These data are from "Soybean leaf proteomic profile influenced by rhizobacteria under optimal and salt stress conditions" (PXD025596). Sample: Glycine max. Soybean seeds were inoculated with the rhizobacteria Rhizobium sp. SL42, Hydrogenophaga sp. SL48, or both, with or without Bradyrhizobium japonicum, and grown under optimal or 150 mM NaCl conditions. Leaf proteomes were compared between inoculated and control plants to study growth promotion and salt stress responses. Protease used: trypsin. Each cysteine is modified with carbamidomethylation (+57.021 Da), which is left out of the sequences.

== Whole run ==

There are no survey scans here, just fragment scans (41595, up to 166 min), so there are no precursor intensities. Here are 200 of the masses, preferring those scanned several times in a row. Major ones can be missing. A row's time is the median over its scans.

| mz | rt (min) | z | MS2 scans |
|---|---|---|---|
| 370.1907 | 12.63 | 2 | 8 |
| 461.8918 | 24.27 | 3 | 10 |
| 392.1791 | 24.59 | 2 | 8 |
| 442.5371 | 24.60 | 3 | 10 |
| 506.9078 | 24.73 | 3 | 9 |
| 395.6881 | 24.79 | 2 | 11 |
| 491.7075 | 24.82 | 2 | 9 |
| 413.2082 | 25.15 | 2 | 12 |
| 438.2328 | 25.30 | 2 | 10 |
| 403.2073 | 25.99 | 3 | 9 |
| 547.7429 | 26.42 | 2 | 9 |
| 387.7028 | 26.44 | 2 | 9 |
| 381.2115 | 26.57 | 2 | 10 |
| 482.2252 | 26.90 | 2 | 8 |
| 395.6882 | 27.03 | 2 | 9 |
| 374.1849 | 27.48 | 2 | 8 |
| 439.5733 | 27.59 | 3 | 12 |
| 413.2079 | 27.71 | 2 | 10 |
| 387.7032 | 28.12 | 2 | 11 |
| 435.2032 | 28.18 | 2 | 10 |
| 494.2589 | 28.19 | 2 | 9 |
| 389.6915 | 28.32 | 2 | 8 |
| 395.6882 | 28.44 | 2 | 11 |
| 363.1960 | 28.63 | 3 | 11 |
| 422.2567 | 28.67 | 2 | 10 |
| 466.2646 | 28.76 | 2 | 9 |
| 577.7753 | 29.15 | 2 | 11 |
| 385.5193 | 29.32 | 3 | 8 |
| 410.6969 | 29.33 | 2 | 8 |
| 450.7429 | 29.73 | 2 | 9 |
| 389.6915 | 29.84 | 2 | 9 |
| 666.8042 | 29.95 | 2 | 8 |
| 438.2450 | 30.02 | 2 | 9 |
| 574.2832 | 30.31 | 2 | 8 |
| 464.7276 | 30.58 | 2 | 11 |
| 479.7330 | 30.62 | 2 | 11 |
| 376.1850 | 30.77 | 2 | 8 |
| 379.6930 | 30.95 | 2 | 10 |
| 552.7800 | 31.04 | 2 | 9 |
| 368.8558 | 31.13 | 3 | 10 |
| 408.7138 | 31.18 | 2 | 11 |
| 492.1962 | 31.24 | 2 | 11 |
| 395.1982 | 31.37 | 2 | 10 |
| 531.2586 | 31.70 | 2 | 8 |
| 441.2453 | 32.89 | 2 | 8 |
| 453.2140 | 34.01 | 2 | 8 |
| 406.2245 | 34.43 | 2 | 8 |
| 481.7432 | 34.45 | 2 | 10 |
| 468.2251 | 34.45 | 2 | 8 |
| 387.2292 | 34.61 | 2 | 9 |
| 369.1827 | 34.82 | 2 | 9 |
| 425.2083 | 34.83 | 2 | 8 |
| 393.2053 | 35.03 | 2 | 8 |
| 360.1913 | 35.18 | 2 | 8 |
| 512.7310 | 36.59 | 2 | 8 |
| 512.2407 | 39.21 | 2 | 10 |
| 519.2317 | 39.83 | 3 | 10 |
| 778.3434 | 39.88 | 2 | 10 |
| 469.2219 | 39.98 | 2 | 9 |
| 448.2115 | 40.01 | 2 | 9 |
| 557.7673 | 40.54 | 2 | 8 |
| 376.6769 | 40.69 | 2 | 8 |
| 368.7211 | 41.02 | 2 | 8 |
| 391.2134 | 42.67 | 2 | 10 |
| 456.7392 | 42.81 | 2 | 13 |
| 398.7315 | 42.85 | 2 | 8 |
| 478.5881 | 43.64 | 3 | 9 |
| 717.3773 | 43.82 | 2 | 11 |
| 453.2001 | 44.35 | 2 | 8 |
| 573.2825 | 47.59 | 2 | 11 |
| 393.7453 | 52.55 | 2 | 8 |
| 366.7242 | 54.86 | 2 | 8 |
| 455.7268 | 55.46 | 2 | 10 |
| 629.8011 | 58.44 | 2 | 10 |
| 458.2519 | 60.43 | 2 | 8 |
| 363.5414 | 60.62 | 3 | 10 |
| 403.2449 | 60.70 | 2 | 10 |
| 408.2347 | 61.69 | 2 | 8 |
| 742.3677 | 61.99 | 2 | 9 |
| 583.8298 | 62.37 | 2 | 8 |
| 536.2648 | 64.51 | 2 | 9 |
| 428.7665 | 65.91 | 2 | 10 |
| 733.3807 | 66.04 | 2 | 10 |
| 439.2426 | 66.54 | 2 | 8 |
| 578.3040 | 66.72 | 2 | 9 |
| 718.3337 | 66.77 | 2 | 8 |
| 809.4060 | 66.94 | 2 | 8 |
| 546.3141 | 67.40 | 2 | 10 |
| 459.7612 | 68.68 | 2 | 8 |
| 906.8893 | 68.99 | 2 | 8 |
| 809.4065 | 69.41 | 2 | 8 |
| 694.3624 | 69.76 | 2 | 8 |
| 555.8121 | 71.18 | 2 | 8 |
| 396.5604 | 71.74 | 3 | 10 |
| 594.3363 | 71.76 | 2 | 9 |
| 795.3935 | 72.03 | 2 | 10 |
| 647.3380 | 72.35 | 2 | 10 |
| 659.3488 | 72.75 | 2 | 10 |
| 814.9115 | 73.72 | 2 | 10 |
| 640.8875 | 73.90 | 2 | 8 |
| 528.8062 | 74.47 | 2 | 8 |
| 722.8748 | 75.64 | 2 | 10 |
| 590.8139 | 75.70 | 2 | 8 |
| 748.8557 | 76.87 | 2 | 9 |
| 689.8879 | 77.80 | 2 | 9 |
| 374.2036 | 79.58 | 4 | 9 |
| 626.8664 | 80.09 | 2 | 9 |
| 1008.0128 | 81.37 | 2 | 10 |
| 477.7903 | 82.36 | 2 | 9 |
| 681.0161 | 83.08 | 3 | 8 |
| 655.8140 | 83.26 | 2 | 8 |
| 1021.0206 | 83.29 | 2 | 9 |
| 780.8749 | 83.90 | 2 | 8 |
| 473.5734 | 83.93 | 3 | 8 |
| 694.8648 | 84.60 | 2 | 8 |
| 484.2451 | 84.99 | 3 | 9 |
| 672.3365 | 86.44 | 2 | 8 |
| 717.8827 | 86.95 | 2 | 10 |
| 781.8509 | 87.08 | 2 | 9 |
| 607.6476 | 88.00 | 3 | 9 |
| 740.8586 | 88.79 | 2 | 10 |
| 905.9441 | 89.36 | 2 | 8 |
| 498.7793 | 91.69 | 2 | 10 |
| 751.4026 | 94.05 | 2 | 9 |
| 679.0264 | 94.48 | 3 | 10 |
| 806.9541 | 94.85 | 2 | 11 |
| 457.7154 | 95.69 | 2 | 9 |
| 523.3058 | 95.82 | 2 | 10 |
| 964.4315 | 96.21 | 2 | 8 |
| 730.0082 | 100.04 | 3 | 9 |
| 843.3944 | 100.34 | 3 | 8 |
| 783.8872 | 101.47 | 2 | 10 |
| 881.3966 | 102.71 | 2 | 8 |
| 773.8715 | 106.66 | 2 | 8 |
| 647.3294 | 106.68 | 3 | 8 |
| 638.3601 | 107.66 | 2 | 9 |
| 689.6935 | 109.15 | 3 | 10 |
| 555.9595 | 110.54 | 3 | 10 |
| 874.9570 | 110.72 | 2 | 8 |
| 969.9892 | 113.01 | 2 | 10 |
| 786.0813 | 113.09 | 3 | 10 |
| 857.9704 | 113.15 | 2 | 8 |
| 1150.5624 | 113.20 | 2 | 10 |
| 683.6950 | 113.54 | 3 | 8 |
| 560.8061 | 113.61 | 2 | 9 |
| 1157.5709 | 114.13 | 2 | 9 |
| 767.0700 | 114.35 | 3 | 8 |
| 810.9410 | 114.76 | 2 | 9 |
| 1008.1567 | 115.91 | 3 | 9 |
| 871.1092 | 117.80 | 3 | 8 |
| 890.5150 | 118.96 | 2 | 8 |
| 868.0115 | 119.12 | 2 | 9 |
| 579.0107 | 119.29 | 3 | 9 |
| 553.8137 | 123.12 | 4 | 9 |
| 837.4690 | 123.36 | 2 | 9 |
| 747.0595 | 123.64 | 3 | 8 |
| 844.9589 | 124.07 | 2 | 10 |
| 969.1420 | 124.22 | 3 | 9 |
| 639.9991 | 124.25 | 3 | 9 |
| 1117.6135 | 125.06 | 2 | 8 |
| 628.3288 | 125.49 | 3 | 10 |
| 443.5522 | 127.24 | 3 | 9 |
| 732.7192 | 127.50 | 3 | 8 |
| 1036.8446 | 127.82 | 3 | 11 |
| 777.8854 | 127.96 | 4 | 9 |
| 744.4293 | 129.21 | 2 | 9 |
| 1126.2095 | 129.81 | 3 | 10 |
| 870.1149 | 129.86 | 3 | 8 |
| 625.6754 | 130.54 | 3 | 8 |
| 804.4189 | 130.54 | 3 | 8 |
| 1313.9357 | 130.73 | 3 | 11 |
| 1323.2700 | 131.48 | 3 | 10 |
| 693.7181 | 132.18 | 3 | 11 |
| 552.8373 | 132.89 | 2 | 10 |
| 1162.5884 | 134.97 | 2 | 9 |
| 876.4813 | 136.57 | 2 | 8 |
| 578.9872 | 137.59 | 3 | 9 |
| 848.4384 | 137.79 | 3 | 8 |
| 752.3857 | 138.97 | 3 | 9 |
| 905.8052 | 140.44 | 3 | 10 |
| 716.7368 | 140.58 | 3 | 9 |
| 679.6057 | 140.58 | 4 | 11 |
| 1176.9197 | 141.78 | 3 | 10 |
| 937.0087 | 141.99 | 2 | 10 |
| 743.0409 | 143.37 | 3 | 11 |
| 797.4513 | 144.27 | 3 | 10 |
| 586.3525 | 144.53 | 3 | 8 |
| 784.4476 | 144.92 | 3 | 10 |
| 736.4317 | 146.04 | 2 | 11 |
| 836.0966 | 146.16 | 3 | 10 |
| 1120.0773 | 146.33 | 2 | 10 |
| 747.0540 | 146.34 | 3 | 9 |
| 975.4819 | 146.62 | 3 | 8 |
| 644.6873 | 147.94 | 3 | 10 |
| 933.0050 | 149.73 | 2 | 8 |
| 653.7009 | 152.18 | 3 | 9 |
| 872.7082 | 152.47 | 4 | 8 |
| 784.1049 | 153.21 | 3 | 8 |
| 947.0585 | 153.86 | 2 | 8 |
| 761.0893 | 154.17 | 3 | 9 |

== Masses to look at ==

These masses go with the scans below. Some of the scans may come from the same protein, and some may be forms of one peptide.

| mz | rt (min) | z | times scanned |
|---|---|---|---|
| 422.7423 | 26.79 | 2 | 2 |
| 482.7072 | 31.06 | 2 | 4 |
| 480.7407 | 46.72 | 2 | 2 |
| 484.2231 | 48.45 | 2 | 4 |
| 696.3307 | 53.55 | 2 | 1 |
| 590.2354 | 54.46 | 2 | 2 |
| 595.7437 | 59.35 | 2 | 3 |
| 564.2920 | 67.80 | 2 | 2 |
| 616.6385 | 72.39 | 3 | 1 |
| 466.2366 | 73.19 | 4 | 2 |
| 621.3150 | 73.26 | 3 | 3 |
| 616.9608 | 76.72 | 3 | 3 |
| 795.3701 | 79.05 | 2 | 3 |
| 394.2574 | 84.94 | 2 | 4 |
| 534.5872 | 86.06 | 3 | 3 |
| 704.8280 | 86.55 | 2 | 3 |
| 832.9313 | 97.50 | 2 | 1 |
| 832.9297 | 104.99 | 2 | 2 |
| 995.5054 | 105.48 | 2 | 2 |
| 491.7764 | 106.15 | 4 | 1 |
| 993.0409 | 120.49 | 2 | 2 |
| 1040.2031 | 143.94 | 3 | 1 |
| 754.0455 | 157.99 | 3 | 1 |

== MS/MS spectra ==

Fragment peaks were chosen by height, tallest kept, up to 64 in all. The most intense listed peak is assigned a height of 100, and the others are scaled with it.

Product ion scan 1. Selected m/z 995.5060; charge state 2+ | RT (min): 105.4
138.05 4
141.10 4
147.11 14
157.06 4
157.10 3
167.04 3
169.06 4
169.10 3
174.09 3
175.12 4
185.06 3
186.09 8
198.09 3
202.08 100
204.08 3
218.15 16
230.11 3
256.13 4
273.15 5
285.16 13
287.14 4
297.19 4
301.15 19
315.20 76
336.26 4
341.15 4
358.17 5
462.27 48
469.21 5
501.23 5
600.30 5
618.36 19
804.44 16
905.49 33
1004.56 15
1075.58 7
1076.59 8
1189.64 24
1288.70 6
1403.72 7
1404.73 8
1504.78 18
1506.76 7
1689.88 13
Annotated peaks:
m/z 147.11: y1 +K
m/z 218.15: y2 +A
m/z 315.20: y3 +P
m/z 462.27: y4 +F
m/z 618.36: y6 +GV
m/z 804.44: y7 +W
m/z 905.49: y8 +T
m/z 1004.56: y9 +V
m/z 1189.64: y11 +NA
m/z 1288.70: y12 +V
m/z 1403.72: y13 +D
m/z 1504.78: y14 +T
m/z 202.08: b2 +SN
m/z 301.15: b3 +V
m/z 358.17: b4 +G
m/z 297.19: y3-H2O
m/z 185.06: b2-NH3
m/z 341.15: b4-NH3
m/z 469.21: b5-NH3
m/z 174.09: a2
m/z 273.15: a3
m/z 141.10: PA-CO internal
m/z 157.10: VG internal
m/z 169.10: PA internal
m/z 186.09: GQ internal
m/z 230.11: QT internal
m/z 285.16: VGQ internal
m/z 287.14: GQT internal
m/z 1404.73: y13 iso1
Candidates:
#1 SNVGQTDVNAVTWGVFPAK (high, 99%)
From: Methylenetetrahydrofolate reductase (LOC100797489, I1KG02)

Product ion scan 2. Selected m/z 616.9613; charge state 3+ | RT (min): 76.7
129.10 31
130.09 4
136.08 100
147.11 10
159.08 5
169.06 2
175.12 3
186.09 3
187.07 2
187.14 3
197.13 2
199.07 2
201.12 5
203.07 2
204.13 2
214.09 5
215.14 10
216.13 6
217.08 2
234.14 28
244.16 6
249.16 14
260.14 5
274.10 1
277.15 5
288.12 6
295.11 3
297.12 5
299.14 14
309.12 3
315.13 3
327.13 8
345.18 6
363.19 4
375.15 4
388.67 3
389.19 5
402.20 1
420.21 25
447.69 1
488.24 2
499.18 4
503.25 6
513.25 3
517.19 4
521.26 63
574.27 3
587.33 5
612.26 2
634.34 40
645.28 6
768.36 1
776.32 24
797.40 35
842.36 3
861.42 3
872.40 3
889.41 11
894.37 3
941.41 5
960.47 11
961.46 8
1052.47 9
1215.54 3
Annotated peaks:
m/z 147.11: y1 +K
m/z 234.14: y2 +S
m/z 363.19: y3 +E
m/z 420.21: y4 +G
m/z 521.26: y5 +T
m/z 634.34: y6 +I
m/z 797.40: y7 +Y
m/z 960.47: y8 +Y
m/z 260.14: b2 +MK
m/z 389.19: b3 +E
m/z 574.27: b5 +GQ
m/z 776.32: b7 +SD
m/z 388.67: b7++
m/z 889.41: b8 +I
m/z 1052.47: b9 +Y
m/z 1215.54: b10 +Y
m/z 129.10: y1-H2O
m/z 130.09: y1-NH3
m/z 216.13: y2-H2O
m/z 345.18: y3-H2O
m/z 402.20: y4-H2O
m/z 503.25: y5-H2O
m/z 861.42: a8
m/z 159.08: TG internal
m/z 169.06: EG-H2O internal
m/z 186.09: GQ internal
m/z 187.07: EG internal
m/z 187.14: IT-CO internal
m/z 197.13: IT-H2O internal
m/z 199.07: ES-H2O internal
m/z 203.07: SD internal
m/z 215.14: IT internal
m/z 217.08: ES internal
m/z 249.16: IY-CO internal
m/z 274.10: GES internal
m/z 277.15: IY internal
m/z 288.12: TGE internal
m/z 297.12: EGQ-H2O internal
m/z 299.14: YY-CO internal
m/z 315.13: EGQ internal
m/z 327.13: YY internal
m/z 375.15: TGES internal
m/z 136.08: immonium Y
Candidates:
#1 MKEGQSDIYYITGESK (high, 99%)
From: a variant or close relative of Histidine kinase/HSP90-like ATPase domain-containing protein (LOC100807416, I1M6E1)

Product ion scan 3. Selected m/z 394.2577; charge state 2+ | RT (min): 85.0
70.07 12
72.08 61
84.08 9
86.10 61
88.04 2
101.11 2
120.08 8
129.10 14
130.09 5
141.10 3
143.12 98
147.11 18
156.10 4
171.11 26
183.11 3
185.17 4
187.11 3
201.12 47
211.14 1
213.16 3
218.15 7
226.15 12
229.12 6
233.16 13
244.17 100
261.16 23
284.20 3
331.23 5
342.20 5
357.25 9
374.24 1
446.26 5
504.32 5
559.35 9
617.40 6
Annotated peaks:
m/z 147.11: y1 +K
m/z 244.17: y2 +P
m/z 357.25: y3 +I
m/z 504.32: y4 +F
m/z 617.40: y5 +L
m/z 171.11: b2 +AV
m/z 284.20: b3 +L
m/z 129.10: y1-H2O
m/z 130.09: y1-NH3
m/z 226.15: y2-H2O
m/z 143.12: a2
m/z 185.17: VL-CO internal
m/z 211.14: IP internal
m/z 213.16: VL internal
m/z 233.16: LF-CO internal
m/z 261.16: LF internal
m/z 374.24: LFI internal
m/z 70.07: immonium P
m/z 72.08: immonium V
m/z 84.08: immonium K-NH3
m/z 86.10: immonium L/I
m/z 101.11: immonium K
m/z 120.08: immonium F
Candidates:
#1 AVLFIPK (high, 99%)
From: Histidine kinase/HSP90-like ATPase domain-containing protein (LOC100807416, I1M6E1)

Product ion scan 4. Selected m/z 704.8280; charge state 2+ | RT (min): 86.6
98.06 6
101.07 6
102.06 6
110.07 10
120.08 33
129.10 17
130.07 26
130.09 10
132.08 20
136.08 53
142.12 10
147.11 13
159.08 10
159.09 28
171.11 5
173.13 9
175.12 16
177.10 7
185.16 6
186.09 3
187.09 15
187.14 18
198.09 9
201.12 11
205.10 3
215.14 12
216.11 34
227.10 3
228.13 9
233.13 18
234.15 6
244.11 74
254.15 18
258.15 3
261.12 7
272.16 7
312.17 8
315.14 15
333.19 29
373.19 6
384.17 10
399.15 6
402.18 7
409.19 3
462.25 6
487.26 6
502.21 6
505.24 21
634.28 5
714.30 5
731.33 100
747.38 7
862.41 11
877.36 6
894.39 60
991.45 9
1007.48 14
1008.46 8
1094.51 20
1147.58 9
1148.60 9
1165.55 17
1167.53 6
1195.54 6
Annotated peaks:
m/z 175.12: y1 +R
m/z 333.19: y3 +AS
m/z 505.24: y5 +GD
m/z 634.28: y6 +E
m/z 731.33: y7 +P
m/z 894.39: y8 +Y
m/z 1007.48: y9 +L
m/z 1094.51: y10 +S
m/z 1165.55: y11 +A
m/z 244.11: b2 +GW
m/z 315.14: b3 +A
m/z 402.18: b4 +S
m/z 714.30: y7-NH3
m/z 877.36: y8-NH3
m/z 384.17: b4-H2O
m/z 216.11: a2
m/z 159.08: AS internal
m/z 173.13: SL-CO internal
m/z 201.12: SL internal
m/z 227.10: PE internal
m/z 233.13: YP-CO internal
m/z 254.15: ASL-H2O internal
m/z 261.12: YP internal
m/z 272.16: ASL internal
m/z 399.15: PEGD internal
m/z 102.06: immonium E
m/z 136.08: immonium Y
m/z 159.09: immonium W
Candidates:
#1 GWASLYPEGDASR (high, 99%)
From: Methylenetetrahydrofolate reductase (LOC100797489, I1KG02)

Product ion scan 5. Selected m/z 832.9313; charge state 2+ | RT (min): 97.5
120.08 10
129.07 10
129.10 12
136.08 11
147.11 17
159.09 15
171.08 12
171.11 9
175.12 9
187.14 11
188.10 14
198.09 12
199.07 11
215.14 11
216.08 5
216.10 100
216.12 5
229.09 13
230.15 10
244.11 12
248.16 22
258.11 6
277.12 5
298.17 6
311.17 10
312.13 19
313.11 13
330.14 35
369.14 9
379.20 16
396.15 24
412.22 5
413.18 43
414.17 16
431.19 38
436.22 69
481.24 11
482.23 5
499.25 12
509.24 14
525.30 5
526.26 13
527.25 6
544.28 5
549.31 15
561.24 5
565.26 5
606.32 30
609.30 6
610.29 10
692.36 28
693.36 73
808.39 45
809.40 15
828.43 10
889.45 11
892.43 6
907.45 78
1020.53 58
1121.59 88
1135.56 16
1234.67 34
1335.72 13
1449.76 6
Annotated peaks:
m/z 147.11: y1 +K
m/z 248.16: y2 +T
m/z 379.20: y3 +M
m/z 436.22: y4 +G
m/z 549.31: y5 +I
m/z 606.32: y6 +G
m/z 693.36: y7 +S
m/z 808.39: y8 +D
m/z 907.45: y9 +V
m/z 1020.53: y10 +I
m/z 1121.59: y11 +T
m/z 1234.67: y12 +L
m/z 1335.72: y13 +T
m/z 1449.76: y14 +N
m/z 216.10: b2 +TN
m/z 330.14: b3 +N
m/z 431.19: b4 +T
m/z 544.28: b5 +L
m/z 129.10: y1-H2O
m/z 230.15: y2-H2O
m/z 889.45: y9-H2O
m/z 198.09: b2-H2O
m/z 199.07: b2-NH3
m/z 312.13: b3-H2O
m/z 313.11: b3-NH3
m/z 413.18: b4-H2O
m/z 414.17: b4-NH3
m/z 526.26: b5-H2O
m/z 188.10: a2
m/z 171.11: GI internal
m/z 187.14: TL-CO internal
m/z 215.14: TL internal
m/z 229.09: NN internal
Candidates:
#1 TNNTLTIVDSGIGMTK (high, 99%)
From: a variant or close relative of Histidine kinase/HSP90-like ATPase domain-containing protein (LOC100807416, I1M6E1)

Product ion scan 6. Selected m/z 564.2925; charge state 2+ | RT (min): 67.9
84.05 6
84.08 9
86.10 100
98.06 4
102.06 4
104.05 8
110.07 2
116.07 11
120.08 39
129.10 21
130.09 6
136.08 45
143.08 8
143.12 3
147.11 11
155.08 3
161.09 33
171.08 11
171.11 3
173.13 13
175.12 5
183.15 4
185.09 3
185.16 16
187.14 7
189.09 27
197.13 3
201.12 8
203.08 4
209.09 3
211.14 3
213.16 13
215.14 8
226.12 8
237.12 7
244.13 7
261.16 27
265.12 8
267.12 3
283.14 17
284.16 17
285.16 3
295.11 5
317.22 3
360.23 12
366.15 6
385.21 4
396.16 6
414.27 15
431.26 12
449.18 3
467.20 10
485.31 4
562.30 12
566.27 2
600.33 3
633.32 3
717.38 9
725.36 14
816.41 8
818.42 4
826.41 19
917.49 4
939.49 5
Annotated peaks:
m/z 147.11: y1 +K
m/z 261.16: y2 +N
m/z 360.23: y3 +V
m/z 431.26: y4 +A
m/z 562.30: y5 +M
m/z 725.36: y6 +Y
m/z 826.41: y7 +T
m/z 939.49: y8 +L
m/z 189.09: b2 +TS
m/z 129.10: y1-H2O
m/z 130.09: y1-NH3
m/z 244.13: y2-NH3
m/z 171.08: b2-H2O
m/z 284.16: b3-H2O
m/z 385.21: b4-H2O
m/z 161.09: a2
m/z 143.12: AV-CO internal
m/z 171.11: AV internal
m/z 173.13: SL-CO internal
m/z 187.14: LT-CO internal
m/z 197.13: LT-H2O internal
m/z 201.12: SL internal
m/z 203.08: MA internal
m/z 215.14: LT internal
m/z 237.12: TY-CO internal
m/z 265.12: TY internal
m/z 267.12: YM-CO internal
m/z 295.11: YM internal
m/z 366.15: YMA internal
m/z 396.16: TYM internal
m/z 467.20: TYMA internal
m/z 84.08: immonium K-NH3
m/z 86.10: immonium L/I
m/z 104.05: immonium M
m/z 136.08: immonium Y
Candidates:
#1 TSLTYMAVNK (high, 99%)
From: Methylenetetrahydrofolate reductase (LOC100797489, I1KG02)

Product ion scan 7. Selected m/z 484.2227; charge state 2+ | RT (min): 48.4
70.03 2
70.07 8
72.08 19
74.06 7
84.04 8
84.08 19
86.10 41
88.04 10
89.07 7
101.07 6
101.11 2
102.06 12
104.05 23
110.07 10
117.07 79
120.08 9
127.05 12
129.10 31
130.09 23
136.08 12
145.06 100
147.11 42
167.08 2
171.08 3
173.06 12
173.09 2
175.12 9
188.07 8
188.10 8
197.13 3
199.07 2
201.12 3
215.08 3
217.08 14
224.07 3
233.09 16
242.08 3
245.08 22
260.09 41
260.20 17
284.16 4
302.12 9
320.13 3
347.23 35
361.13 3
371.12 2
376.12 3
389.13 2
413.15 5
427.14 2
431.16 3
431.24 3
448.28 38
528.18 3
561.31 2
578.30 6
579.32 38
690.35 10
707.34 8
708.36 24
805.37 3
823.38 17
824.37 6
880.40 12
Annotated peaks:
m/z 147.11: y1 +K
m/z 260.20: y2 +L
m/z 347.23: y3 +S
m/z 448.28: y4 +T
m/z 579.32: y5 +M
m/z 708.36: y6 +E
m/z 823.38: y7 +D
m/z 880.40: y8 +G
m/z 145.06: b2 +SG
m/z 260.09: b3 +D
m/z 389.13: b4 +E
m/z 129.10: y1-H2O
m/z 130.09: y1-NH3
m/z 561.31: y5-H2O
m/z 690.35: y6-H2O
m/z 127.05: b2-H2O
m/z 242.08: b3-H2O
m/z 371.12: b4-H2O
m/z 117.07: a2
m/z 361.13: a4
m/z 173.06: GD internal
m/z 201.12: SL internal
m/z 215.08: MT-H2O internal
m/z 217.08: DE-CO internal
m/z 233.09: MT internal
m/z 245.08: DE internal
m/z 302.12: MTS-H2O internal
m/z 320.13: MTS internal
m/z 376.12: DEM internal
m/z 74.06: immonium T
m/z 84.04: immonium E-H2O
m/z 84.08: immonium K-NH3
m/z 86.10: immonium L/I
m/z 88.04: immonium D
m/z 101.11: immonium K
m/z 102.06: immonium E
m/z 104.05: immonium M
Candidates:
#1 SGDEMTSLK (high, 99%)
From: Histidine kinase/HSP90-like ATPase domain-containing protein (LOC100807416, I1M6E1)

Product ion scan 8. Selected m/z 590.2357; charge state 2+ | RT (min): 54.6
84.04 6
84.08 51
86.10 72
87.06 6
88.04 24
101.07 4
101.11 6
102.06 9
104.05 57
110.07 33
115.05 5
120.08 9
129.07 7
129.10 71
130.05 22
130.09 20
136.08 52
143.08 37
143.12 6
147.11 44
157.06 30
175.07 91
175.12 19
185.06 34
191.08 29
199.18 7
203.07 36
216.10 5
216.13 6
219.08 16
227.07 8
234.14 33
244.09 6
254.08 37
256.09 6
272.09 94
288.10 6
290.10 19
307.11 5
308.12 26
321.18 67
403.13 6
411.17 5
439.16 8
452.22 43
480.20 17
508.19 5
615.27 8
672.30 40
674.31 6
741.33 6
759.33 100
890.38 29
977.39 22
Annotated peaks:
m/z 147.11: y1 +K
m/z 234.14: y2 +S
m/z 321.18: y3 +S
m/z 452.22: y4 +M
m/z 615.27: y5 +Y
m/z 672.30: y6 +G
m/z 759.33: y7 +S
m/z 890.38: y8 +M
m/z 203.07: b2 +DS
m/z 290.10: b3 +S
m/z 129.10: y1-H2O
m/z 130.09: y1-NH3
m/z 216.13: y2-H2O
m/z 741.33: y7-H2O
m/z 480.20: y9-H2O++
m/z 185.06: b2-H2O
m/z 272.09: b3-H2O
m/z 403.13: b4-H2O
m/z 88.04: a1
m/z 175.07: a2
m/z 191.08: SM-CO internal
m/z 219.08: SM internal
m/z 308.12: SGY internal
m/z 439.16: MSGY internal
m/z 84.08: immonium K-NH3
m/z 101.11: immonium K
m/z 104.05: immonium M
m/z 136.08: immonium Y
Candidates:
#1 DSSMSGYMSSK (high, 99%)
From: a variant or close relative of Histidine kinase/HSP90-like ATPase domain-containing protein (LOC100807416, I1M6E1)

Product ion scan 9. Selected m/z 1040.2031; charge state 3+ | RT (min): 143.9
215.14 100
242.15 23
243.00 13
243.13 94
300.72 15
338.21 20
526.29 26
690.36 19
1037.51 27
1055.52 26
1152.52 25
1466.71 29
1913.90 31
Annotated peaks:
m/z 690.36: y5
m/z 1037.51: y8 +EAF
m/z 1152.52: y9 +D
m/z 1466.71: y11 +WK
m/z 1913.90: y15
m/z 1055.52: y17++ +PV
m/z 243.13: b2 +EI
m/z 338.21: b3-H2O
m/z 215.14: a2
m/z 242.15: IQ internal
Candidates:
#1 EIIQPTIVDPVSFNVWKDEAFEIWSR (fairly high, 90%)
From: Methylenetetrahydrofolate reductase (LOC100797489, I1KG02)

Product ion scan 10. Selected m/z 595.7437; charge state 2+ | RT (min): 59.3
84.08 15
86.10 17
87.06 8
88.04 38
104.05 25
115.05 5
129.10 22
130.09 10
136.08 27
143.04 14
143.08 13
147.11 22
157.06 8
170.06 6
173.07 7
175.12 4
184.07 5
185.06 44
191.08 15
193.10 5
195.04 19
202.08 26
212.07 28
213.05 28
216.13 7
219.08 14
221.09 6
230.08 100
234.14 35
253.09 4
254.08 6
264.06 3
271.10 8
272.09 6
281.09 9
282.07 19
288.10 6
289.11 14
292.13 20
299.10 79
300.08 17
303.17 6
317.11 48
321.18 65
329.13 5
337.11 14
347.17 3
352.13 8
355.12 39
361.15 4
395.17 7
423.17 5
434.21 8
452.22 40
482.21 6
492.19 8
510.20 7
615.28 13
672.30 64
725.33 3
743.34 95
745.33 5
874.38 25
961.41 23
Annotated peaks:
m/z 147.11: y1 +K
m/z 234.14: y2 +S
m/z 321.18: y3 +S
m/z 452.22: y4 +M
m/z 615.28: y5 +Y
m/z 672.30: y6 +G
m/z 743.34: y7 +A
m/z 874.38: y8 +M
m/z 961.41: y9 +S
m/z 230.08: b2 +DN
m/z 317.11: b3 +S
m/z 129.10: y1-H2O
m/z 130.09: y1-NH3
m/z 216.13: y2-H2O
m/z 303.17: y3-H2O
m/z 434.21: y4-H2O
m/z 725.33: y7-H2O
m/z 212.07: b2-H2O
m/z 213.05: b2-NH3
m/z 299.10: b3-H2O
m/z 88.04: a1
m/z 202.08: a2
m/z 289.11: a3
m/z 191.08: SM-CO internal
m/z 193.10: GY-CO internal
m/z 219.08: SM internal
m/z 221.09: GY internal
m/z 292.13: AGY internal
m/z 352.13: GYM internal
m/z 423.17: MAGY internal
m/z 84.08: immonium K-NH3
m/z 87.06: immonium N
m/z 104.05: immonium M
m/z 136.08: immonium Y
Candidates:
#1 DNSMAGYMSSK (high, 99%)
From: a variant or close relative of Histidine kinase/HSP90-like ATPase domain-containing protein (LOC100807416, I1M6E1)

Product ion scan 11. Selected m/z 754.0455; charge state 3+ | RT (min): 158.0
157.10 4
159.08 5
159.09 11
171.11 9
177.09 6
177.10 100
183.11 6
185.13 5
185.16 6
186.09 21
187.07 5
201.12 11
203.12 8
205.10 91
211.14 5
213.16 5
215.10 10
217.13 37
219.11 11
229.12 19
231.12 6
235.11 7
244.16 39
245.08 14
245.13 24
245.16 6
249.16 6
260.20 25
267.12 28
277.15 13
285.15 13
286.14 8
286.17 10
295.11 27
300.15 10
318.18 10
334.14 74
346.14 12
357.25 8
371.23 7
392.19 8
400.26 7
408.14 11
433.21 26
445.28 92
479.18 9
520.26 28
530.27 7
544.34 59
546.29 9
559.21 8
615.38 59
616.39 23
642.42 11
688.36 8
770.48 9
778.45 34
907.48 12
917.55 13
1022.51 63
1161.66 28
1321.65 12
Annotated peaks:
m/z 260.20: y2 +LK
m/z 445.28: y4 +GQ
m/z 544.34: y5 +V
m/z 615.38: y6 +A
m/z 778.45: y7 +Y
m/z 907.48: y8 +E
m/z 1022.51: y9 +D
m/z 1321.65: y12 +DAI
m/z 205.10: b2 +GF
m/z 334.14: b3 +E
m/z 433.21: b4 +V
m/z 546.29: b5 +L
m/z 371.23: y3-NH3
m/z 177.10: a2
m/z 157.10: VG internal
m/z 171.11: AV internal
m/z 185.13: AI internal
m/z 185.16: VL-CO internal
m/z 186.09: GQ internal
m/z 187.07: DA internal
m/z 201.12: EV-CO internal
m/z 203.12: MV-CO internal
m/z 213.16: VL internal
m/z 215.10: VD internal
m/z 229.12: EV internal
m/z 231.12: MV internal
m/z 235.11: YA internal
m/z 245.08: DE internal
m/z 249.16: LY-CO internal
m/z 267.12: YM-CO internal
m/z 277.15: LY internal
m/z 285.15: VGQ internal
m/z 286.14: VDA internal
m/z 295.11: YM internal
m/z 300.15: DAI internal
m/z 346.14: MVD internal
m/z 408.14: DEY internal
m/z 479.18: DEYA internal
Candidates:
#1 GFEVLYMVDAIDEYAVGQLK (high, 99%)
From: a variant or close relative of Histidine kinase/HSP90-like ATPase domain-containing protein (LOC100807416, I1M6E1)

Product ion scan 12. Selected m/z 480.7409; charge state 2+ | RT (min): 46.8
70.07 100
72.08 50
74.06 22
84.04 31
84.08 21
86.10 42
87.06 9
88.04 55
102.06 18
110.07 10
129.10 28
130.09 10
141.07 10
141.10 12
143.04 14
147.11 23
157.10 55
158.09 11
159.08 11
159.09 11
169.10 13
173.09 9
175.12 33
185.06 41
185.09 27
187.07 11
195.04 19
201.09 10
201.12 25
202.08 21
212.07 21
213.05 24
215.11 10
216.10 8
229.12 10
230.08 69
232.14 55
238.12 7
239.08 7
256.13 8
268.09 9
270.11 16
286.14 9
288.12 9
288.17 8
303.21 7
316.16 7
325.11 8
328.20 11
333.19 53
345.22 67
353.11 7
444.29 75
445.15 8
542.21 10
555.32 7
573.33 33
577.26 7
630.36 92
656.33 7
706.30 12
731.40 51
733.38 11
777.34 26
Annotated peaks:
m/z 175.12: y1 +R
m/z 232.14: y2 +G
m/z 345.22: y3 +L
m/z 444.29: y4 +V
m/z 573.33: y5 +E
m/z 630.36: y6 +G
m/z 731.40: y7 +T
m/z 230.08: b2 +DN
m/z 158.09: y1-NH3
m/z 215.11: y2-NH3
m/z 328.20: y3-NH3
m/z 555.32: y5-H2O
m/z 212.07: b2-H2O
m/z 213.05: b2-NH3
m/z 88.04: a1
m/z 202.08: a2
m/z 141.07: TG-H2O internal
m/z 159.08: TG internal
m/z 187.07: GE internal
m/z 201.12: EV-CO internal
m/z 216.10: NT internal
m/z 229.12: EV internal
m/z 270.11: TGE-H2O internal
m/z 286.14: GEV internal
m/z 288.12: TGE internal
m/z 72.08: immonium V
m/z 74.06: immonium T
m/z 84.04: immonium E-H2O
m/z 86.10: immonium L/I
m/z 87.06: immonium N
m/z 102.06: immonium E
Candidates:
#1 DNTGEVLGR (high, 99%)
From: a variant or close relative of Histidine kinase/HSP90-like ATPase domain-containing protein (LOC100807416, I1M6E1)
Looks chimeric with: SPAEEDWK [z=2] - y1 147.11, b2 185.09, b3 256.13, y2 333.19, y4 577.26, y5 706.30, y6 777.34

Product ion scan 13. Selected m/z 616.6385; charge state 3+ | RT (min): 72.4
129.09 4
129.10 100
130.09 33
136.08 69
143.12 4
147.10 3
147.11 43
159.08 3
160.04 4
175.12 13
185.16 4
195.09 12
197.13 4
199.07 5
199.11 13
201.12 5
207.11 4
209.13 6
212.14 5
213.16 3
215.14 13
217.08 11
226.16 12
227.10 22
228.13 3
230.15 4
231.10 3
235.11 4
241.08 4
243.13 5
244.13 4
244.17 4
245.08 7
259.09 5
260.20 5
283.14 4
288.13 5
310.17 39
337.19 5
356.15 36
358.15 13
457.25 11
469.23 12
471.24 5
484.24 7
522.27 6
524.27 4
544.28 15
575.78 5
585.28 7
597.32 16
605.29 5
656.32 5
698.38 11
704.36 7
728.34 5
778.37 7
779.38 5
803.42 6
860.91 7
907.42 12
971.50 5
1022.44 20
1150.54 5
Annotated peaks:
m/z 147.11: y1 +K
m/z 310.17: y2 +Y
m/z 457.25: y3 +F
m/z 544.28: y4 +S
m/z 778.37: y6 +YA
m/z 907.42: y7 +E
m/z 1022.44: y8 +D
m/z 1150.54: y9 +K
m/z 575.78: y9++
m/z 226.16: b2 +KP
m/z 484.24: b4 +EE
m/z 597.32: b5 +I
m/z 698.38: b6 +T
m/z 129.10: y1-H2O
m/z 130.09: y1-NH3
m/z 209.13: b2-NH3
m/z 337.19: b3-H2O
m/z 159.08: AS internal
m/z 197.13: IT-H2O internal
m/z 199.11: PE-CO internal
m/z 207.11: YA-CO internal
m/z 212.14: TK-H2O internal
m/z 215.14: IT internal
m/z 217.08: DE-CO internal
m/z 227.10: PE internal
m/z 230.15: TK internal
m/z 231.10: EE-CO internal
m/z 235.11: YA internal
m/z 241.08: EE-H2O internal
m/z 243.13: EI internal
m/z 244.13: KD internal
m/z 245.08: DE internal
m/z 259.09: EE internal
m/z 356.15: PEE internal
m/z 469.23: PEEI internal
m/z 136.08: immonium Y
Candidates:
#1 KPEEITKDEYASFYK (high, 99%)
From: a variant or close relative of Histidine kinase/HSP90-like ATPase domain-containing protein (LOC100807416, I1M6E1)

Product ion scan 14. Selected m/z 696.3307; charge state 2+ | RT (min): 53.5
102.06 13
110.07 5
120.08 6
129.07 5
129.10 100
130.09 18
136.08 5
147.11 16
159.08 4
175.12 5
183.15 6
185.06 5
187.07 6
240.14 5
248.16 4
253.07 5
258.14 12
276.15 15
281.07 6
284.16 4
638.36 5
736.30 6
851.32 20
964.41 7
Annotated peaks:
m/z 147.11: y1 +K
m/z 276.15: y2 +E
m/z 736.30: y6
m/z 851.32: y7 +D
m/z 964.41: y8 +L
m/z 187.07: b2 +EG
m/z 129.10: y1-H2O
m/z 130.09: y1-NH3
m/z 258.14: y2-H2O
m/z 102.06: a1
m/z 159.08: a2
Candidates:
#1 EGLKLDESEDEK (high, 99%)
From: Histidine kinase/HSP90-like ATPase domain-containing protein (LOC100807416, I1M6E1)

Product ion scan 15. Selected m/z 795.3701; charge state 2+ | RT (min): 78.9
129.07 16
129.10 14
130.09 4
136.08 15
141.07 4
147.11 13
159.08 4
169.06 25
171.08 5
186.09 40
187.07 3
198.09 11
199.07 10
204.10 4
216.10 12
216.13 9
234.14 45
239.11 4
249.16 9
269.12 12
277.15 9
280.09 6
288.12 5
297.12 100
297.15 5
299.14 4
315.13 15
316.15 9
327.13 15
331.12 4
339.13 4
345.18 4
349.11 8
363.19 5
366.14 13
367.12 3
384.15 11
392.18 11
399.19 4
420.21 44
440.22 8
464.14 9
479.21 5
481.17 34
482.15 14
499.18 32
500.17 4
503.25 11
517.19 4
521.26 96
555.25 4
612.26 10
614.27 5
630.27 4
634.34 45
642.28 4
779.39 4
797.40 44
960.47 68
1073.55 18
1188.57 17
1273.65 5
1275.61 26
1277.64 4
Relative to scan 2, this peptide measures about 259.14 Da lighter. Shared peaks include that scan's y1, y2, y3, y4, y5, y6, y7 and y8. Shifted by that mass: scan 2's b5 to 315.13 (b3 here), b7 to 517.19 (b5 here), b8 to 630.27 (b6 here).
Annotated peaks:
m/z 147.11: y1 +K
m/z 234.14: y2 +S
m/z 363.19: y3 +E
m/z 420.21: y4 +G
m/z 521.26: y5 +T
m/z 634.34: y6 +I
m/z 797.40: y7 +Y
m/z 960.47: y8 +Y
m/z 1073.55: y9 +I
m/z 1188.57: y10 +D
m/z 1275.61: y11 +S
m/z 187.07: b2 +EG
m/z 315.13: b3 +Q
m/z 517.19: b5 +SD
m/z 630.27: b6 +I
m/z 129.10: y1-H2O
m/z 130.09: y1-NH3
m/z 216.13: y2-H2O
m/z 345.18: y3-H2O
m/z 503.25: y5-H2O
m/z 779.39: y7-H2O
m/z 169.06: b2-H2O
m/z 297.12: b3-H2O
m/z 384.15: b4-H2O
m/z 499.18: b5-H2O
m/z 612.26: b6-H2O
m/z 159.08: a2
m/z 186.09: GQ internal
m/z 198.09: QS-H2O internal
m/z 216.10: QS internal
m/z 249.16: IY-CO internal
m/z 277.15: IY internal
m/z 288.12: TGE internal
m/z 299.14: YY-CO internal
m/z 316.15: SDI internal
m/z 327.13: YY internal
m/z 331.12: QSD internal
m/z 392.18: DIY internal
m/z 440.22: IYY internal
m/z 479.21: SDIY internal
m/z 136.08: immonium Y
Candidates:
#1 EGQSDIYYITGESK (high, 99%)
From: a variant or close relative of Histidine kinase/HSP90-like ATPase domain-containing protein (LOC100807416, I1M6E1)

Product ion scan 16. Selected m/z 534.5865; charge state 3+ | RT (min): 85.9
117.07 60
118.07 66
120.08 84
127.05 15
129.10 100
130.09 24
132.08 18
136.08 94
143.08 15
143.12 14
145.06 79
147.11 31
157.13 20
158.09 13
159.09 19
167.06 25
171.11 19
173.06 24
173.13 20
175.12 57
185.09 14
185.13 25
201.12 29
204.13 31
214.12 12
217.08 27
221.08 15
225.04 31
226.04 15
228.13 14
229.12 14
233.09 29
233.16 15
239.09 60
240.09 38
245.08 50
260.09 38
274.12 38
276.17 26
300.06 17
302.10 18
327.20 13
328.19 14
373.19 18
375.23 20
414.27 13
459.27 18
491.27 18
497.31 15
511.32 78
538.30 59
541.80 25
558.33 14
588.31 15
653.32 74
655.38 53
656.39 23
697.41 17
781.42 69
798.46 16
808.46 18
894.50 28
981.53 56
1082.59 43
Compared with scan 7, the neutral mass is about 634.31 Da heavier. The peaks in common include scan 7's b2 and b3. Moved by the same mass: scan 7's y1 to 781.42 (y6 here), y2 to 894.50 (y7 here), y3 to 981.53 (y8 here), y4 to 1082.59 (y9 here).
Annotated peaks:
m/z 175.12: y1 +R
m/z 276.17: y2 +T
m/z 375.23: y3 +V
m/z 538.30: y4 +Y
m/z 653.32: y5 +D
m/z 781.42: y6 +K
m/z 894.50: y7 +L
m/z 981.53: y8 +S
m/z 491.27: y8++
m/z 1082.59: y9 +T
m/z 541.80: y9++
m/z 145.06: b2 +SG
m/z 260.09: b3 +D
m/z 158.09: y1-NH3
m/z 127.05: b2-H2O
m/z 117.07: a2
m/z 302.10: GDE internal
m/z 136.08: immonium Y
Candidates:
#1 SGDEMTSLKDYVTR (high, 99%)
From: Histidine kinase/HSP90-like ATPase domain-containing protein (LOC100807416, I1M6E1)

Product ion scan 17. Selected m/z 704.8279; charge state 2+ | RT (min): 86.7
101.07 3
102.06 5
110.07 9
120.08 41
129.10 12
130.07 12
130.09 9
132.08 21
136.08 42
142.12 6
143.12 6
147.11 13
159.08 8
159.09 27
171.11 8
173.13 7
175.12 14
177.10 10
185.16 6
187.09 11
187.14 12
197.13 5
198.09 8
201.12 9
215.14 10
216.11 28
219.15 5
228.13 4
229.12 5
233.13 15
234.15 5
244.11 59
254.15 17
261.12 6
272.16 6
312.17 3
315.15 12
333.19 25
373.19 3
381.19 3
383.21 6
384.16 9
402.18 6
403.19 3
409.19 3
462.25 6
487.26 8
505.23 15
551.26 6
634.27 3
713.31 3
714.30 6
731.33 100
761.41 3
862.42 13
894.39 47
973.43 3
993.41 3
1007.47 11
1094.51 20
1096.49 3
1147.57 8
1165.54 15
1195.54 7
Same precursor as scan 4 and at about the same time. Shared peaks include scan 4's y3, y5, y6, y7, y8, y9, y10 and y11.
Annotated peaks:
m/z 175.12: y1 +R
m/z 333.19: y3 +AS
m/z 505.23: y5 +GD
m/z 634.27: y6 +E
m/z 731.33: y7 +P
m/z 894.39: y8 +Y
m/z 1007.47: y9 +L
m/z 1094.51: y10 +S
m/z 1165.54: y11 +A
m/z 244.11: b2 +GW
m/z 315.15: b3 +A
m/z 402.18: b4 +S
m/z 713.31: y7-H2O
m/z 714.30: y7-NH3
m/z 384.16: b4-H2O
m/z 216.11: a2
m/z 159.08: AS internal
m/z 173.13: SL-CO internal
m/z 201.12: SL internal
m/z 233.13: YP-CO internal
m/z 254.15: ASL-H2O internal
m/z 261.12: YP internal
m/z 272.16: ASL internal
m/z 102.06: immonium E
m/z 136.08: immonium Y
m/z 159.09: immonium W
Candidates:
#1 GWASLYPEGDASR (high, 99%)
From: Methylenetetrahydrofolate reductase (LOC100797489, I1KG02)

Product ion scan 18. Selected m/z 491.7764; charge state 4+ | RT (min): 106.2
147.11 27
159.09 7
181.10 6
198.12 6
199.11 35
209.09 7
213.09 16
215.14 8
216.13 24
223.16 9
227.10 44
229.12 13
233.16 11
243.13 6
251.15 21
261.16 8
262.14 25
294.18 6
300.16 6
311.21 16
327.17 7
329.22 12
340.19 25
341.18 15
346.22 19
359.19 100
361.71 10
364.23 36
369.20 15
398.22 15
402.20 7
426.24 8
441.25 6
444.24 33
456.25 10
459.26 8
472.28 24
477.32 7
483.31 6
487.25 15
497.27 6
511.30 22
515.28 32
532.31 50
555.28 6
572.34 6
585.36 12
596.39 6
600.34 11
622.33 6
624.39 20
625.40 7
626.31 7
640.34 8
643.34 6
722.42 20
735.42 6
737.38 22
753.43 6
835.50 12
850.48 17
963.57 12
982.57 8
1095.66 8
Annotated peaks:
m/z 147.11: y1 +K
m/z 262.14: y2 +D
m/z 359.19: y3 +P
m/z 472.28: y4 +I
m/z 585.36: y5 +I
m/z 722.42: y6 +H
m/z 361.71: y6++
m/z 835.50: y7 +I
m/z 982.57: y8 +F
m/z 1095.66: y9 +L
m/z 441.25: y11+++ +PE
m/z 216.13: b2 +SK
m/z 329.22: b3 +L
m/z 444.24: b4 +D
m/z 515.28: b5 +A
m/z 643.34: b6 +Q
m/z 341.18: y3-H2O
m/z 198.12: b2-H2O
m/z 199.11: b2-NH3
m/z 311.21: b3-H2O
m/z 426.24: b4-H2O
m/z 497.27: b5-H2O
m/z 626.31: b6-NH3
m/z 209.09: PE-H2O internal
m/z 213.09: PD internal
m/z 215.14: EL-CO internal
m/z 223.16: IH-CO internal
m/z 227.10: PE internal
m/z 229.12: LD internal
m/z 233.16: LF-CO internal
m/z 243.13: EL internal
m/z 251.15: IH internal
m/z 261.16: LF internal
m/z 300.16: LDA internal
m/z 340.19: PEL internal
m/z 364.23: IHI internal
m/z 398.22: FIH internal
m/z 477.32: IHII internal
m/z 511.30: LFIH internal
m/z 600.34: PELFI internal
Candidates:
#1 SKLDAQPELFIHIIPDK (high, 99%)
From: Histidine kinase/HSP90-like ATPase domain-containing protein (LOC100807416, I1M6E1)

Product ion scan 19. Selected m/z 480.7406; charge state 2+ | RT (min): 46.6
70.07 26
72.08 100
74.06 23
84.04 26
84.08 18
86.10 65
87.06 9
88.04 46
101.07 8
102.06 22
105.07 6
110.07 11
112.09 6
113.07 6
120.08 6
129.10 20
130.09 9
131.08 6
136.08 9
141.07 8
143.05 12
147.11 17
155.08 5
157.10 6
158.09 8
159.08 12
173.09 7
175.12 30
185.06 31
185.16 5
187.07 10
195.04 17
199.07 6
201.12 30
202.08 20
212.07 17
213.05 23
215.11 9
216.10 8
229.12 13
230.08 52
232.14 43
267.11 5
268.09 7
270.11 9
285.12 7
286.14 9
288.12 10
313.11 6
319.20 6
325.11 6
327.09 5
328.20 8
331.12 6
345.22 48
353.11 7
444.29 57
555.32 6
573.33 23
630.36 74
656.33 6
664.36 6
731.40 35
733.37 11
Same precursor as scan 12 and at about the same time. The peaks in common include that scan's b2, y1, y2, y3, y4, y5, y6 and y7.
Annotated peaks:
m/z 175.12: y1 +R
m/z 232.14: y2 +G
m/z 345.22: y3 +L
m/z 444.29: y4 +V
m/z 573.33: y5 +E
m/z 630.36: y6 +G
m/z 731.40: y7 +T
m/z 230.08: b2 +DN
m/z 331.12: b3 +T
m/z 158.09: y1-NH3
m/z 215.11: y2-NH3
m/z 328.20: y3-NH3
m/z 555.32: y5-H2O
m/z 212.07: b2-H2O
m/z 213.05: b2-NH3
m/z 313.11: b3-H2O
m/z 88.04: a1
m/z 202.08: a2
m/z 131.08: TG-CO internal
m/z 141.07: TG-H2O internal
m/z 159.08: TG internal
m/z 187.07: GE internal
m/z 201.12: EV-CO internal
m/z 216.10: NT internal
m/z 229.12: EV internal
m/z 270.11: TGE-H2O internal
m/z 286.14: GEV internal
m/z 288.12: TGE internal
m/z 72.08: immonium V
m/z 74.06: immonium T
m/z 84.04: immonium E-H2O
m/z 86.10: immonium L/I
m/z 87.06: immonium N
m/z 102.06: immonium E
m/z 112.09: immonium R-NH3
Candidates:
#1 DNTGEVLGR (high, 99%)
From: a variant or close relative of Histidine kinase/HSP90-like ATPase domain-containing protein (LOC100807416, I1M6E1)

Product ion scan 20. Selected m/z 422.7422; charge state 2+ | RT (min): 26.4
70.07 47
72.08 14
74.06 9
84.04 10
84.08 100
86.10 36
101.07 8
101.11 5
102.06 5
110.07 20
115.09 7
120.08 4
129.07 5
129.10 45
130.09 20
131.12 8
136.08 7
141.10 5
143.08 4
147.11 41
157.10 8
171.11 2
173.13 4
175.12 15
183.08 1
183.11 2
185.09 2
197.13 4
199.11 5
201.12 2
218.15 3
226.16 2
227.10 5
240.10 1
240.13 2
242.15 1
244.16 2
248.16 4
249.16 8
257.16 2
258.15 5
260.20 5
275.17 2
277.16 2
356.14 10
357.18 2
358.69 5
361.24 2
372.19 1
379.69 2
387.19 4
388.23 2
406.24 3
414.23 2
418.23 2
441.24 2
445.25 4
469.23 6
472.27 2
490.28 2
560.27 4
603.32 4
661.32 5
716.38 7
Annotated peaks:
m/z 147.11: y1 +K
m/z 248.16: y2 +T
m/z 361.24: y3 +I
m/z 490.28: y4 +E
m/z 716.38: y6 +PE
m/z 358.69: y6++
m/z 226.16: b2 +KP
m/z 129.10: y1-H2O
m/z 130.09: y1-NH3
m/z 472.27: y4-H2O
m/z 101.11: a1
m/z 414.23: precursor-NH3++
m/z 356.14: PEE internal
m/z 469.23: PEEI internal
m/z 70.07: immonium P
m/z 74.06: immonium T
m/z 84.04: immonium E-H2O
m/z 84.08: immonium K-NH3
m/z 86.10: immonium L/I
m/z 102.06: immonium E
Candidates:
#1 KPEEITK (low, 50%)
#2 KPEELTK (low, 50%)
Leucine and isoleucine cannot be told apart here.
From: Histidine kinase/HSP90-like ATPase domain-containing protein (LOC100807416, I1M6E1)

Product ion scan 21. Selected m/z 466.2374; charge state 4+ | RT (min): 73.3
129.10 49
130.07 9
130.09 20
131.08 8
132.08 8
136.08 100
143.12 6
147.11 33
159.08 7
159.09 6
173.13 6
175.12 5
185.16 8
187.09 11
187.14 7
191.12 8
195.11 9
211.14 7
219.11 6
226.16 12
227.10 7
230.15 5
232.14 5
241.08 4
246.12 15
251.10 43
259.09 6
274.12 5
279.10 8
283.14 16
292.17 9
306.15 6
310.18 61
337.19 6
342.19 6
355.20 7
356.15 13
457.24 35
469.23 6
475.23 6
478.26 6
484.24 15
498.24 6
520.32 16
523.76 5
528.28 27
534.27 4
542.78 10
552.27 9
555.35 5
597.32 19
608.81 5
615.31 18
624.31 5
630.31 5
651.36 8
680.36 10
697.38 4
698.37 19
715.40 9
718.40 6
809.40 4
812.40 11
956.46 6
Annotated peaks:
m/z 147.11: y1 +K
m/z 310.18: y2 +Y
m/z 457.24: y3 +F
m/z 528.28: y4 +A
m/z 615.31: y5 +S
m/z 226.16: b2 +KP
m/z 355.20: b3 +E
m/z 484.24: b4 +E
m/z 597.32: b5 +I
m/z 698.37: b6 +T
m/z 478.26: b8++ +KE
m/z 542.78: b9++ +E
m/z 624.31: b10++ +Y
m/z 469.23: b12+++ +SA
m/z 129.10: y1-H2O
m/z 130.09: y1-NH3
m/z 292.17: y2-H2O
m/z 337.19: b3-H2O
m/z 680.36: b6-H2O
m/z 131.08: SA-CO internal
m/z 159.08: SA internal
m/z 191.12: AF-CO internal
m/z 219.11: AF internal
m/z 227.10: PE internal
m/z 230.15: TK internal
m/z 241.08: EE-H2O internal
m/z 251.10: YS internal
m/z 259.09: EE internal
m/z 306.15: SAF internal
m/z 356.15: PEE internal
m/z 136.08: immonium Y
Candidates:
#1 KPEEITKEEYSAFYK (high, 99%)
From: a variant or close relative of Histidine kinase/HSP90-like ATPase domain-containing protein (LOC100807416, I1M6E1)

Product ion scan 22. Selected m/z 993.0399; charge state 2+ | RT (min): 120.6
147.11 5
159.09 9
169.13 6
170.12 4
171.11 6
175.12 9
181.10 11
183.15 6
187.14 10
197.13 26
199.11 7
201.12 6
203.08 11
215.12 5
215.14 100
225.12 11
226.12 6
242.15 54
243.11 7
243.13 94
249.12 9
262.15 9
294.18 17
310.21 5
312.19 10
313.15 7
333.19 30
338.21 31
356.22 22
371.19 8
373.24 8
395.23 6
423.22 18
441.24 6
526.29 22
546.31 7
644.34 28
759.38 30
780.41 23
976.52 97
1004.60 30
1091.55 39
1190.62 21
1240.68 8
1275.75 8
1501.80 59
Annotated peaks:
m/z 147.11: y1 +K
m/z 333.19: y2 +W
m/z 546.31: y4 +NV
m/z 780.41: y6 +SF
m/z 976.52: y8 +PV
m/z 1091.55: y9 +D
m/z 1190.62: y10 +V
m/z 1501.80: y13 +PTI
m/z 243.13: b2 +EI
m/z 356.22: b3 +I
m/z 225.12: b2-H2O
m/z 338.21: b3-H2O
m/z 215.14: a2
m/z 169.13: PV-CO internal
m/z 171.11: PT-CO internal
m/z 181.10: PT-H2O internal
m/z 197.13: PV internal
m/z 199.11: PT internal
m/z 226.12: QP internal
m/z 242.15: IQ internal
m/z 294.18: PTI-H2O internal
m/z 312.19: PTI internal
m/z 526.29: PTIVD internal
m/z 644.34: PVSFNV internal
m/z 159.09: immonium W
Candidates:
#1 EIIQPTIVDPVSFNVWK (high, 99%)
From: Methylenetetrahydrofolate reductase (LOC100797489, I1KG02)

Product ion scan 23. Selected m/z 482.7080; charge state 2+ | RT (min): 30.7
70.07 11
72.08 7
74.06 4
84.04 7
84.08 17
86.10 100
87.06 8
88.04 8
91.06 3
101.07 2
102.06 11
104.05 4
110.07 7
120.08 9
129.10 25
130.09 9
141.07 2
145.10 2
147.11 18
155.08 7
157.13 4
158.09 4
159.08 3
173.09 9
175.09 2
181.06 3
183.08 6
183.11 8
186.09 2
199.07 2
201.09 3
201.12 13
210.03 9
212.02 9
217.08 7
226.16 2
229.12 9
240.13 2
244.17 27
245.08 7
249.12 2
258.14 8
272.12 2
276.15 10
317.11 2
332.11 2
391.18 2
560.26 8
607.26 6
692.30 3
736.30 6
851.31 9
Compared with scan 14, this peptide measures about 427.25 Da lighter. Shared peaks include that scan's y1, y2 and y6.
Annotated peaks:
m/z 147.11: y1 +K
m/z 276.15: y2 +E
m/z 391.18: y3 +D
m/z 607.26: y5 +SE
m/z 736.30: y6 +E
m/z 229.12: b2 +LD
m/z 129.10: y1-H2O
m/z 130.09: y1-NH3
m/z 258.14: y2-H2O
m/z 201.12: a2
m/z 199.07: ES-H2O internal
m/z 217.08: ES internal
m/z 245.08: DE internal
m/z 84.04: immonium E-H2O
m/z 84.08: immonium K-NH3
m/z 86.10: immonium L/I
m/z 88.04: immonium D
m/z 102.06: immonium E
Candidates:
#1 LDESEDEK (high, 99%)
From: Histidine kinase/HSP90-like ATPase domain-containing protein (LOC100807416, I1M6E1)

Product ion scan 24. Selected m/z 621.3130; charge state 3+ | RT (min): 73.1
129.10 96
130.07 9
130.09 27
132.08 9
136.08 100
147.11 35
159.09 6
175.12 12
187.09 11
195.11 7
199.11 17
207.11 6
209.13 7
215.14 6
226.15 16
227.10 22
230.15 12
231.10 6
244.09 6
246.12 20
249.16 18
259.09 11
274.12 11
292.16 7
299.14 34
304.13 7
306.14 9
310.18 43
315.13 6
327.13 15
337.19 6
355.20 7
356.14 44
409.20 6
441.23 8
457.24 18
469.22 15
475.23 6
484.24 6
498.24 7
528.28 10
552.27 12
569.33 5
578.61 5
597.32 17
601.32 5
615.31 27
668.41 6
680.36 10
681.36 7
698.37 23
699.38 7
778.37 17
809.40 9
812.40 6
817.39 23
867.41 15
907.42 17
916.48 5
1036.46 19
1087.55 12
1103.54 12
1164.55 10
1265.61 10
Same neutral mass as scan 21, in a different charge state and at about the same time. The peaks in common include that scan's b4, b5, b6, y1, y2, y3, y4 and y5.
Annotated peaks:
m/z 147.11: y1 +K
m/z 310.18: y2 +Y
m/z 457.24: y3 +F
m/z 528.28: y4 +A
m/z 615.31: y5 +S
m/z 778.37: y6 +Y
m/z 907.42: y7 +E
m/z 1036.46: y8 +E
m/z 1164.55: y9 +K
m/z 1265.61: y10 +T
m/z 867.41: y14++
m/z 578.61: y14+++
m/z 226.15: b2 +KP
m/z 355.20: b3 +E
m/z 484.24: b4 +E
m/z 597.32: b5 +I
m/z 698.37: b6 +T
m/z 129.10: y1-H2O
m/z 130.09: y1-NH3
m/z 292.16: y2-H2O
m/z 209.13: b2-NH3
m/z 337.19: b3-H2O
m/z 680.36: b6-H2O
m/z 199.11: PE-CO internal
m/z 215.14: IT internal
m/z 227.10: PE internal
m/z 230.15: TK internal
m/z 231.10: EE-CO internal
m/z 259.09: EE internal
m/z 306.14: SAF internal
m/z 356.14: PEE internal
m/z 136.08: immonium Y
Candidates:
#1 KPEEITKEEYSAFYK (high, 99%)
From: a variant or close relative of Histidine kinase/HSP90-like ATPase domain-containing protein (LOC100807416, I1M6E1)

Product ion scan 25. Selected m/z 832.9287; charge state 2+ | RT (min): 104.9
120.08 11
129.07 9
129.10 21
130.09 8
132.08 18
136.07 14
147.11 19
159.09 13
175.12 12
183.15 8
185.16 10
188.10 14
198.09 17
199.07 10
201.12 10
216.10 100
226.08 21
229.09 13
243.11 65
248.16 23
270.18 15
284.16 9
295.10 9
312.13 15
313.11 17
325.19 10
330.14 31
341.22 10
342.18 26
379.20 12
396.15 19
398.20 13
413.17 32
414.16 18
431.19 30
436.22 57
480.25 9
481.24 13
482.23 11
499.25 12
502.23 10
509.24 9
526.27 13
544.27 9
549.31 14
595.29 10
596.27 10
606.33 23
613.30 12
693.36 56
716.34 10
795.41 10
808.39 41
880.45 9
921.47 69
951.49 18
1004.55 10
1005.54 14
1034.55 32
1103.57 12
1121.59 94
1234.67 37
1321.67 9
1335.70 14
Annotated peaks:
m/z 147.11: y1 +K
m/z 248.16: y2 +T
m/z 379.20: y3 +M
m/z 436.22: y4 +G
m/z 549.31: y5 +I
m/z 606.33: y6 +G
m/z 693.36: y7 +S
m/z 808.39: y8 +D
m/z 921.47: y9 +I
m/z 1034.55: y10 +I
m/z 1121.59: y11 +S
m/z 1234.67: y12 +L
m/z 216.10: b2 +TN
m/z 330.14: b3 +N
m/z 431.19: b4 +T
m/z 544.27: b5 +L
m/z 129.10: y1-H2O
m/z 130.09: y1-NH3
m/z 1103.57: y11-H2O
m/z 198.09: b2-H2O
m/z 199.07: b2-NH3
m/z 312.13: b3-H2O
m/z 313.11: b3-NH3
m/z 413.17: b4-H2O
m/z 414.16: b4-NH3
m/z 526.27: b5-H2O
m/z 613.30: b6-H2O
m/z 188.10: a2
m/z 201.12: LS internal
m/z 229.09: NN internal
Candidates:
#1 TNNTLSIIDSGIGMTK (high, 99%)
From: Histidine kinase/HSP90-like ATPase domain-containing protein (LOC100807416, I1M6E1)

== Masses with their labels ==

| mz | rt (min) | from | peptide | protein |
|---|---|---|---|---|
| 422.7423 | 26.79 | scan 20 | KPEEITK (I or L uncertain) | Histidine kinase/HSP90-like ATPase domain-containing protein (I1M6E1) |
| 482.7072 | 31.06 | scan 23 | LDESEDEK | Histidine kinase/HSP90-like ATPase domain-containing protein (I1M6E1) |
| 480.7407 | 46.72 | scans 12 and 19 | DNTGEVLGR | a variant or close relative of Histidine kinase/HSP90-like ATPase domain-containing protein (I1M6E1) |
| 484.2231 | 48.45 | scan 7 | SGDEMTSLK | Histidine kinase/HSP90-like ATPase domain-containing protein (I1M6E1) |
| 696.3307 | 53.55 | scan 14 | EGLKLDESEDEK | Histidine kinase/HSP90-like ATPase domain-containing protein (I1M6E1) |
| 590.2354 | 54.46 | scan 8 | DSSMSGYMSSK | a variant or close relative of Histidine kinase/HSP90-like ATPase domain-containing protein (I1M6E1) |
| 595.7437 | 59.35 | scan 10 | DNSMAGYMSSK | a variant or close relative of Histidine kinase/HSP90-like ATPase domain-containing protein (I1M6E1) |
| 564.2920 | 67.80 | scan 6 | TSLTYMAVNK | Methylenetetrahydrofolate reductase (I1KG02) |
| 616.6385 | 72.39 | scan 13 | KPEEITKDEYASFYK | a variant or close relative of Histidine kinase/HSP90-like ATPase domain-containing protein (I1M6E1) |
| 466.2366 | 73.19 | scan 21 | KPEEITKEEYSAFYK | a variant or close relative of Histidine kinase/HSP90-like ATPase domain-containing protein (I1M6E1) |
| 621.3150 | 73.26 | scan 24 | KPEEITKEEYSAFYK | a variant or close relative of Histidine kinase/HSP90-like ATPase domain-containing protein (I1M6E1) |
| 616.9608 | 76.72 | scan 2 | MKEGQSDIYYITGESK | a variant or close relative of Histidine kinase/HSP90-like ATPase domain-containing protein (I1M6E1) |
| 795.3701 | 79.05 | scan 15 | EGQSDIYYITGESK | a variant or close relative of Histidine kinase/HSP90-like ATPase domain-containing protein (I1M6E1) |
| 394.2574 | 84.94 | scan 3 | AVLFIPK | Histidine kinase/HSP90-like ATPase domain-containing protein (I1M6E1) |
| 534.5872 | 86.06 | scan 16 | SGDEMTSLKDYVTR | Histidine kinase/HSP90-like ATPase domain-containing protein (I1M6E1) |
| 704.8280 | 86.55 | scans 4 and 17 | GWASLYPEGDASR | Methylenetetrahydrofolate reductase (I1KG02) |
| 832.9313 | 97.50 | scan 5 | TNNTLTIVDSGIGMTK | a variant or close relative of Histidine kinase/HSP90-like ATPase domain-containing protein (I1M6E1) |
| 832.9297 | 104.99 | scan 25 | TNNTLSIIDSGIGMTK | Histidine kinase/HSP90-like ATPase domain-containing protein (I1M6E1) |
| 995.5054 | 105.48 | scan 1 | SNVGQTDVNAVTWGVFPAK | Methylenetetrahydrofolate reductase (I1KG02) |
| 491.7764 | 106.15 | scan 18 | SKLDAQPELFIHIIPDK | Histidine kinase/HSP90-like ATPase domain-containing protein (I1M6E1) |
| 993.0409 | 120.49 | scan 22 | EIIQPTIVDPVSFNVWK | Methylenetetrahydrofolate reductase (I1KG02) |
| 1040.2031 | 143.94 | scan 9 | EIIQPTIVDPVSFNVWKDEAFEIWSR | Methylenetetrahydrofolate reductase (I1KG02) |
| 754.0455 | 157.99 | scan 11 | GFEVLYMVDAIDEYAVGQLK | a variant or close relative of Histidine kinase/HSP90-like ATPase domain-containing protein (I1M6E1) |

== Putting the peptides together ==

- Scans 1, 4, 6, 9, 17 and 22: 5 peptides of Methylenetetrahydrofolate reductase (LOC100797489, I1KG02). These scans cover residues 491-500 and 506-563 of its 595 residues.
- Scans 2, 3, 5, 7, 8, 10, 11, 12, 13, 14, 15, 16, 18, 19, 20, 21, 23, 24 and 25: 17 peptides of Histidine kinase/HSP90-like ATPase domain-containing protein (LOC100807416, I1M6E1) or of its close relatives.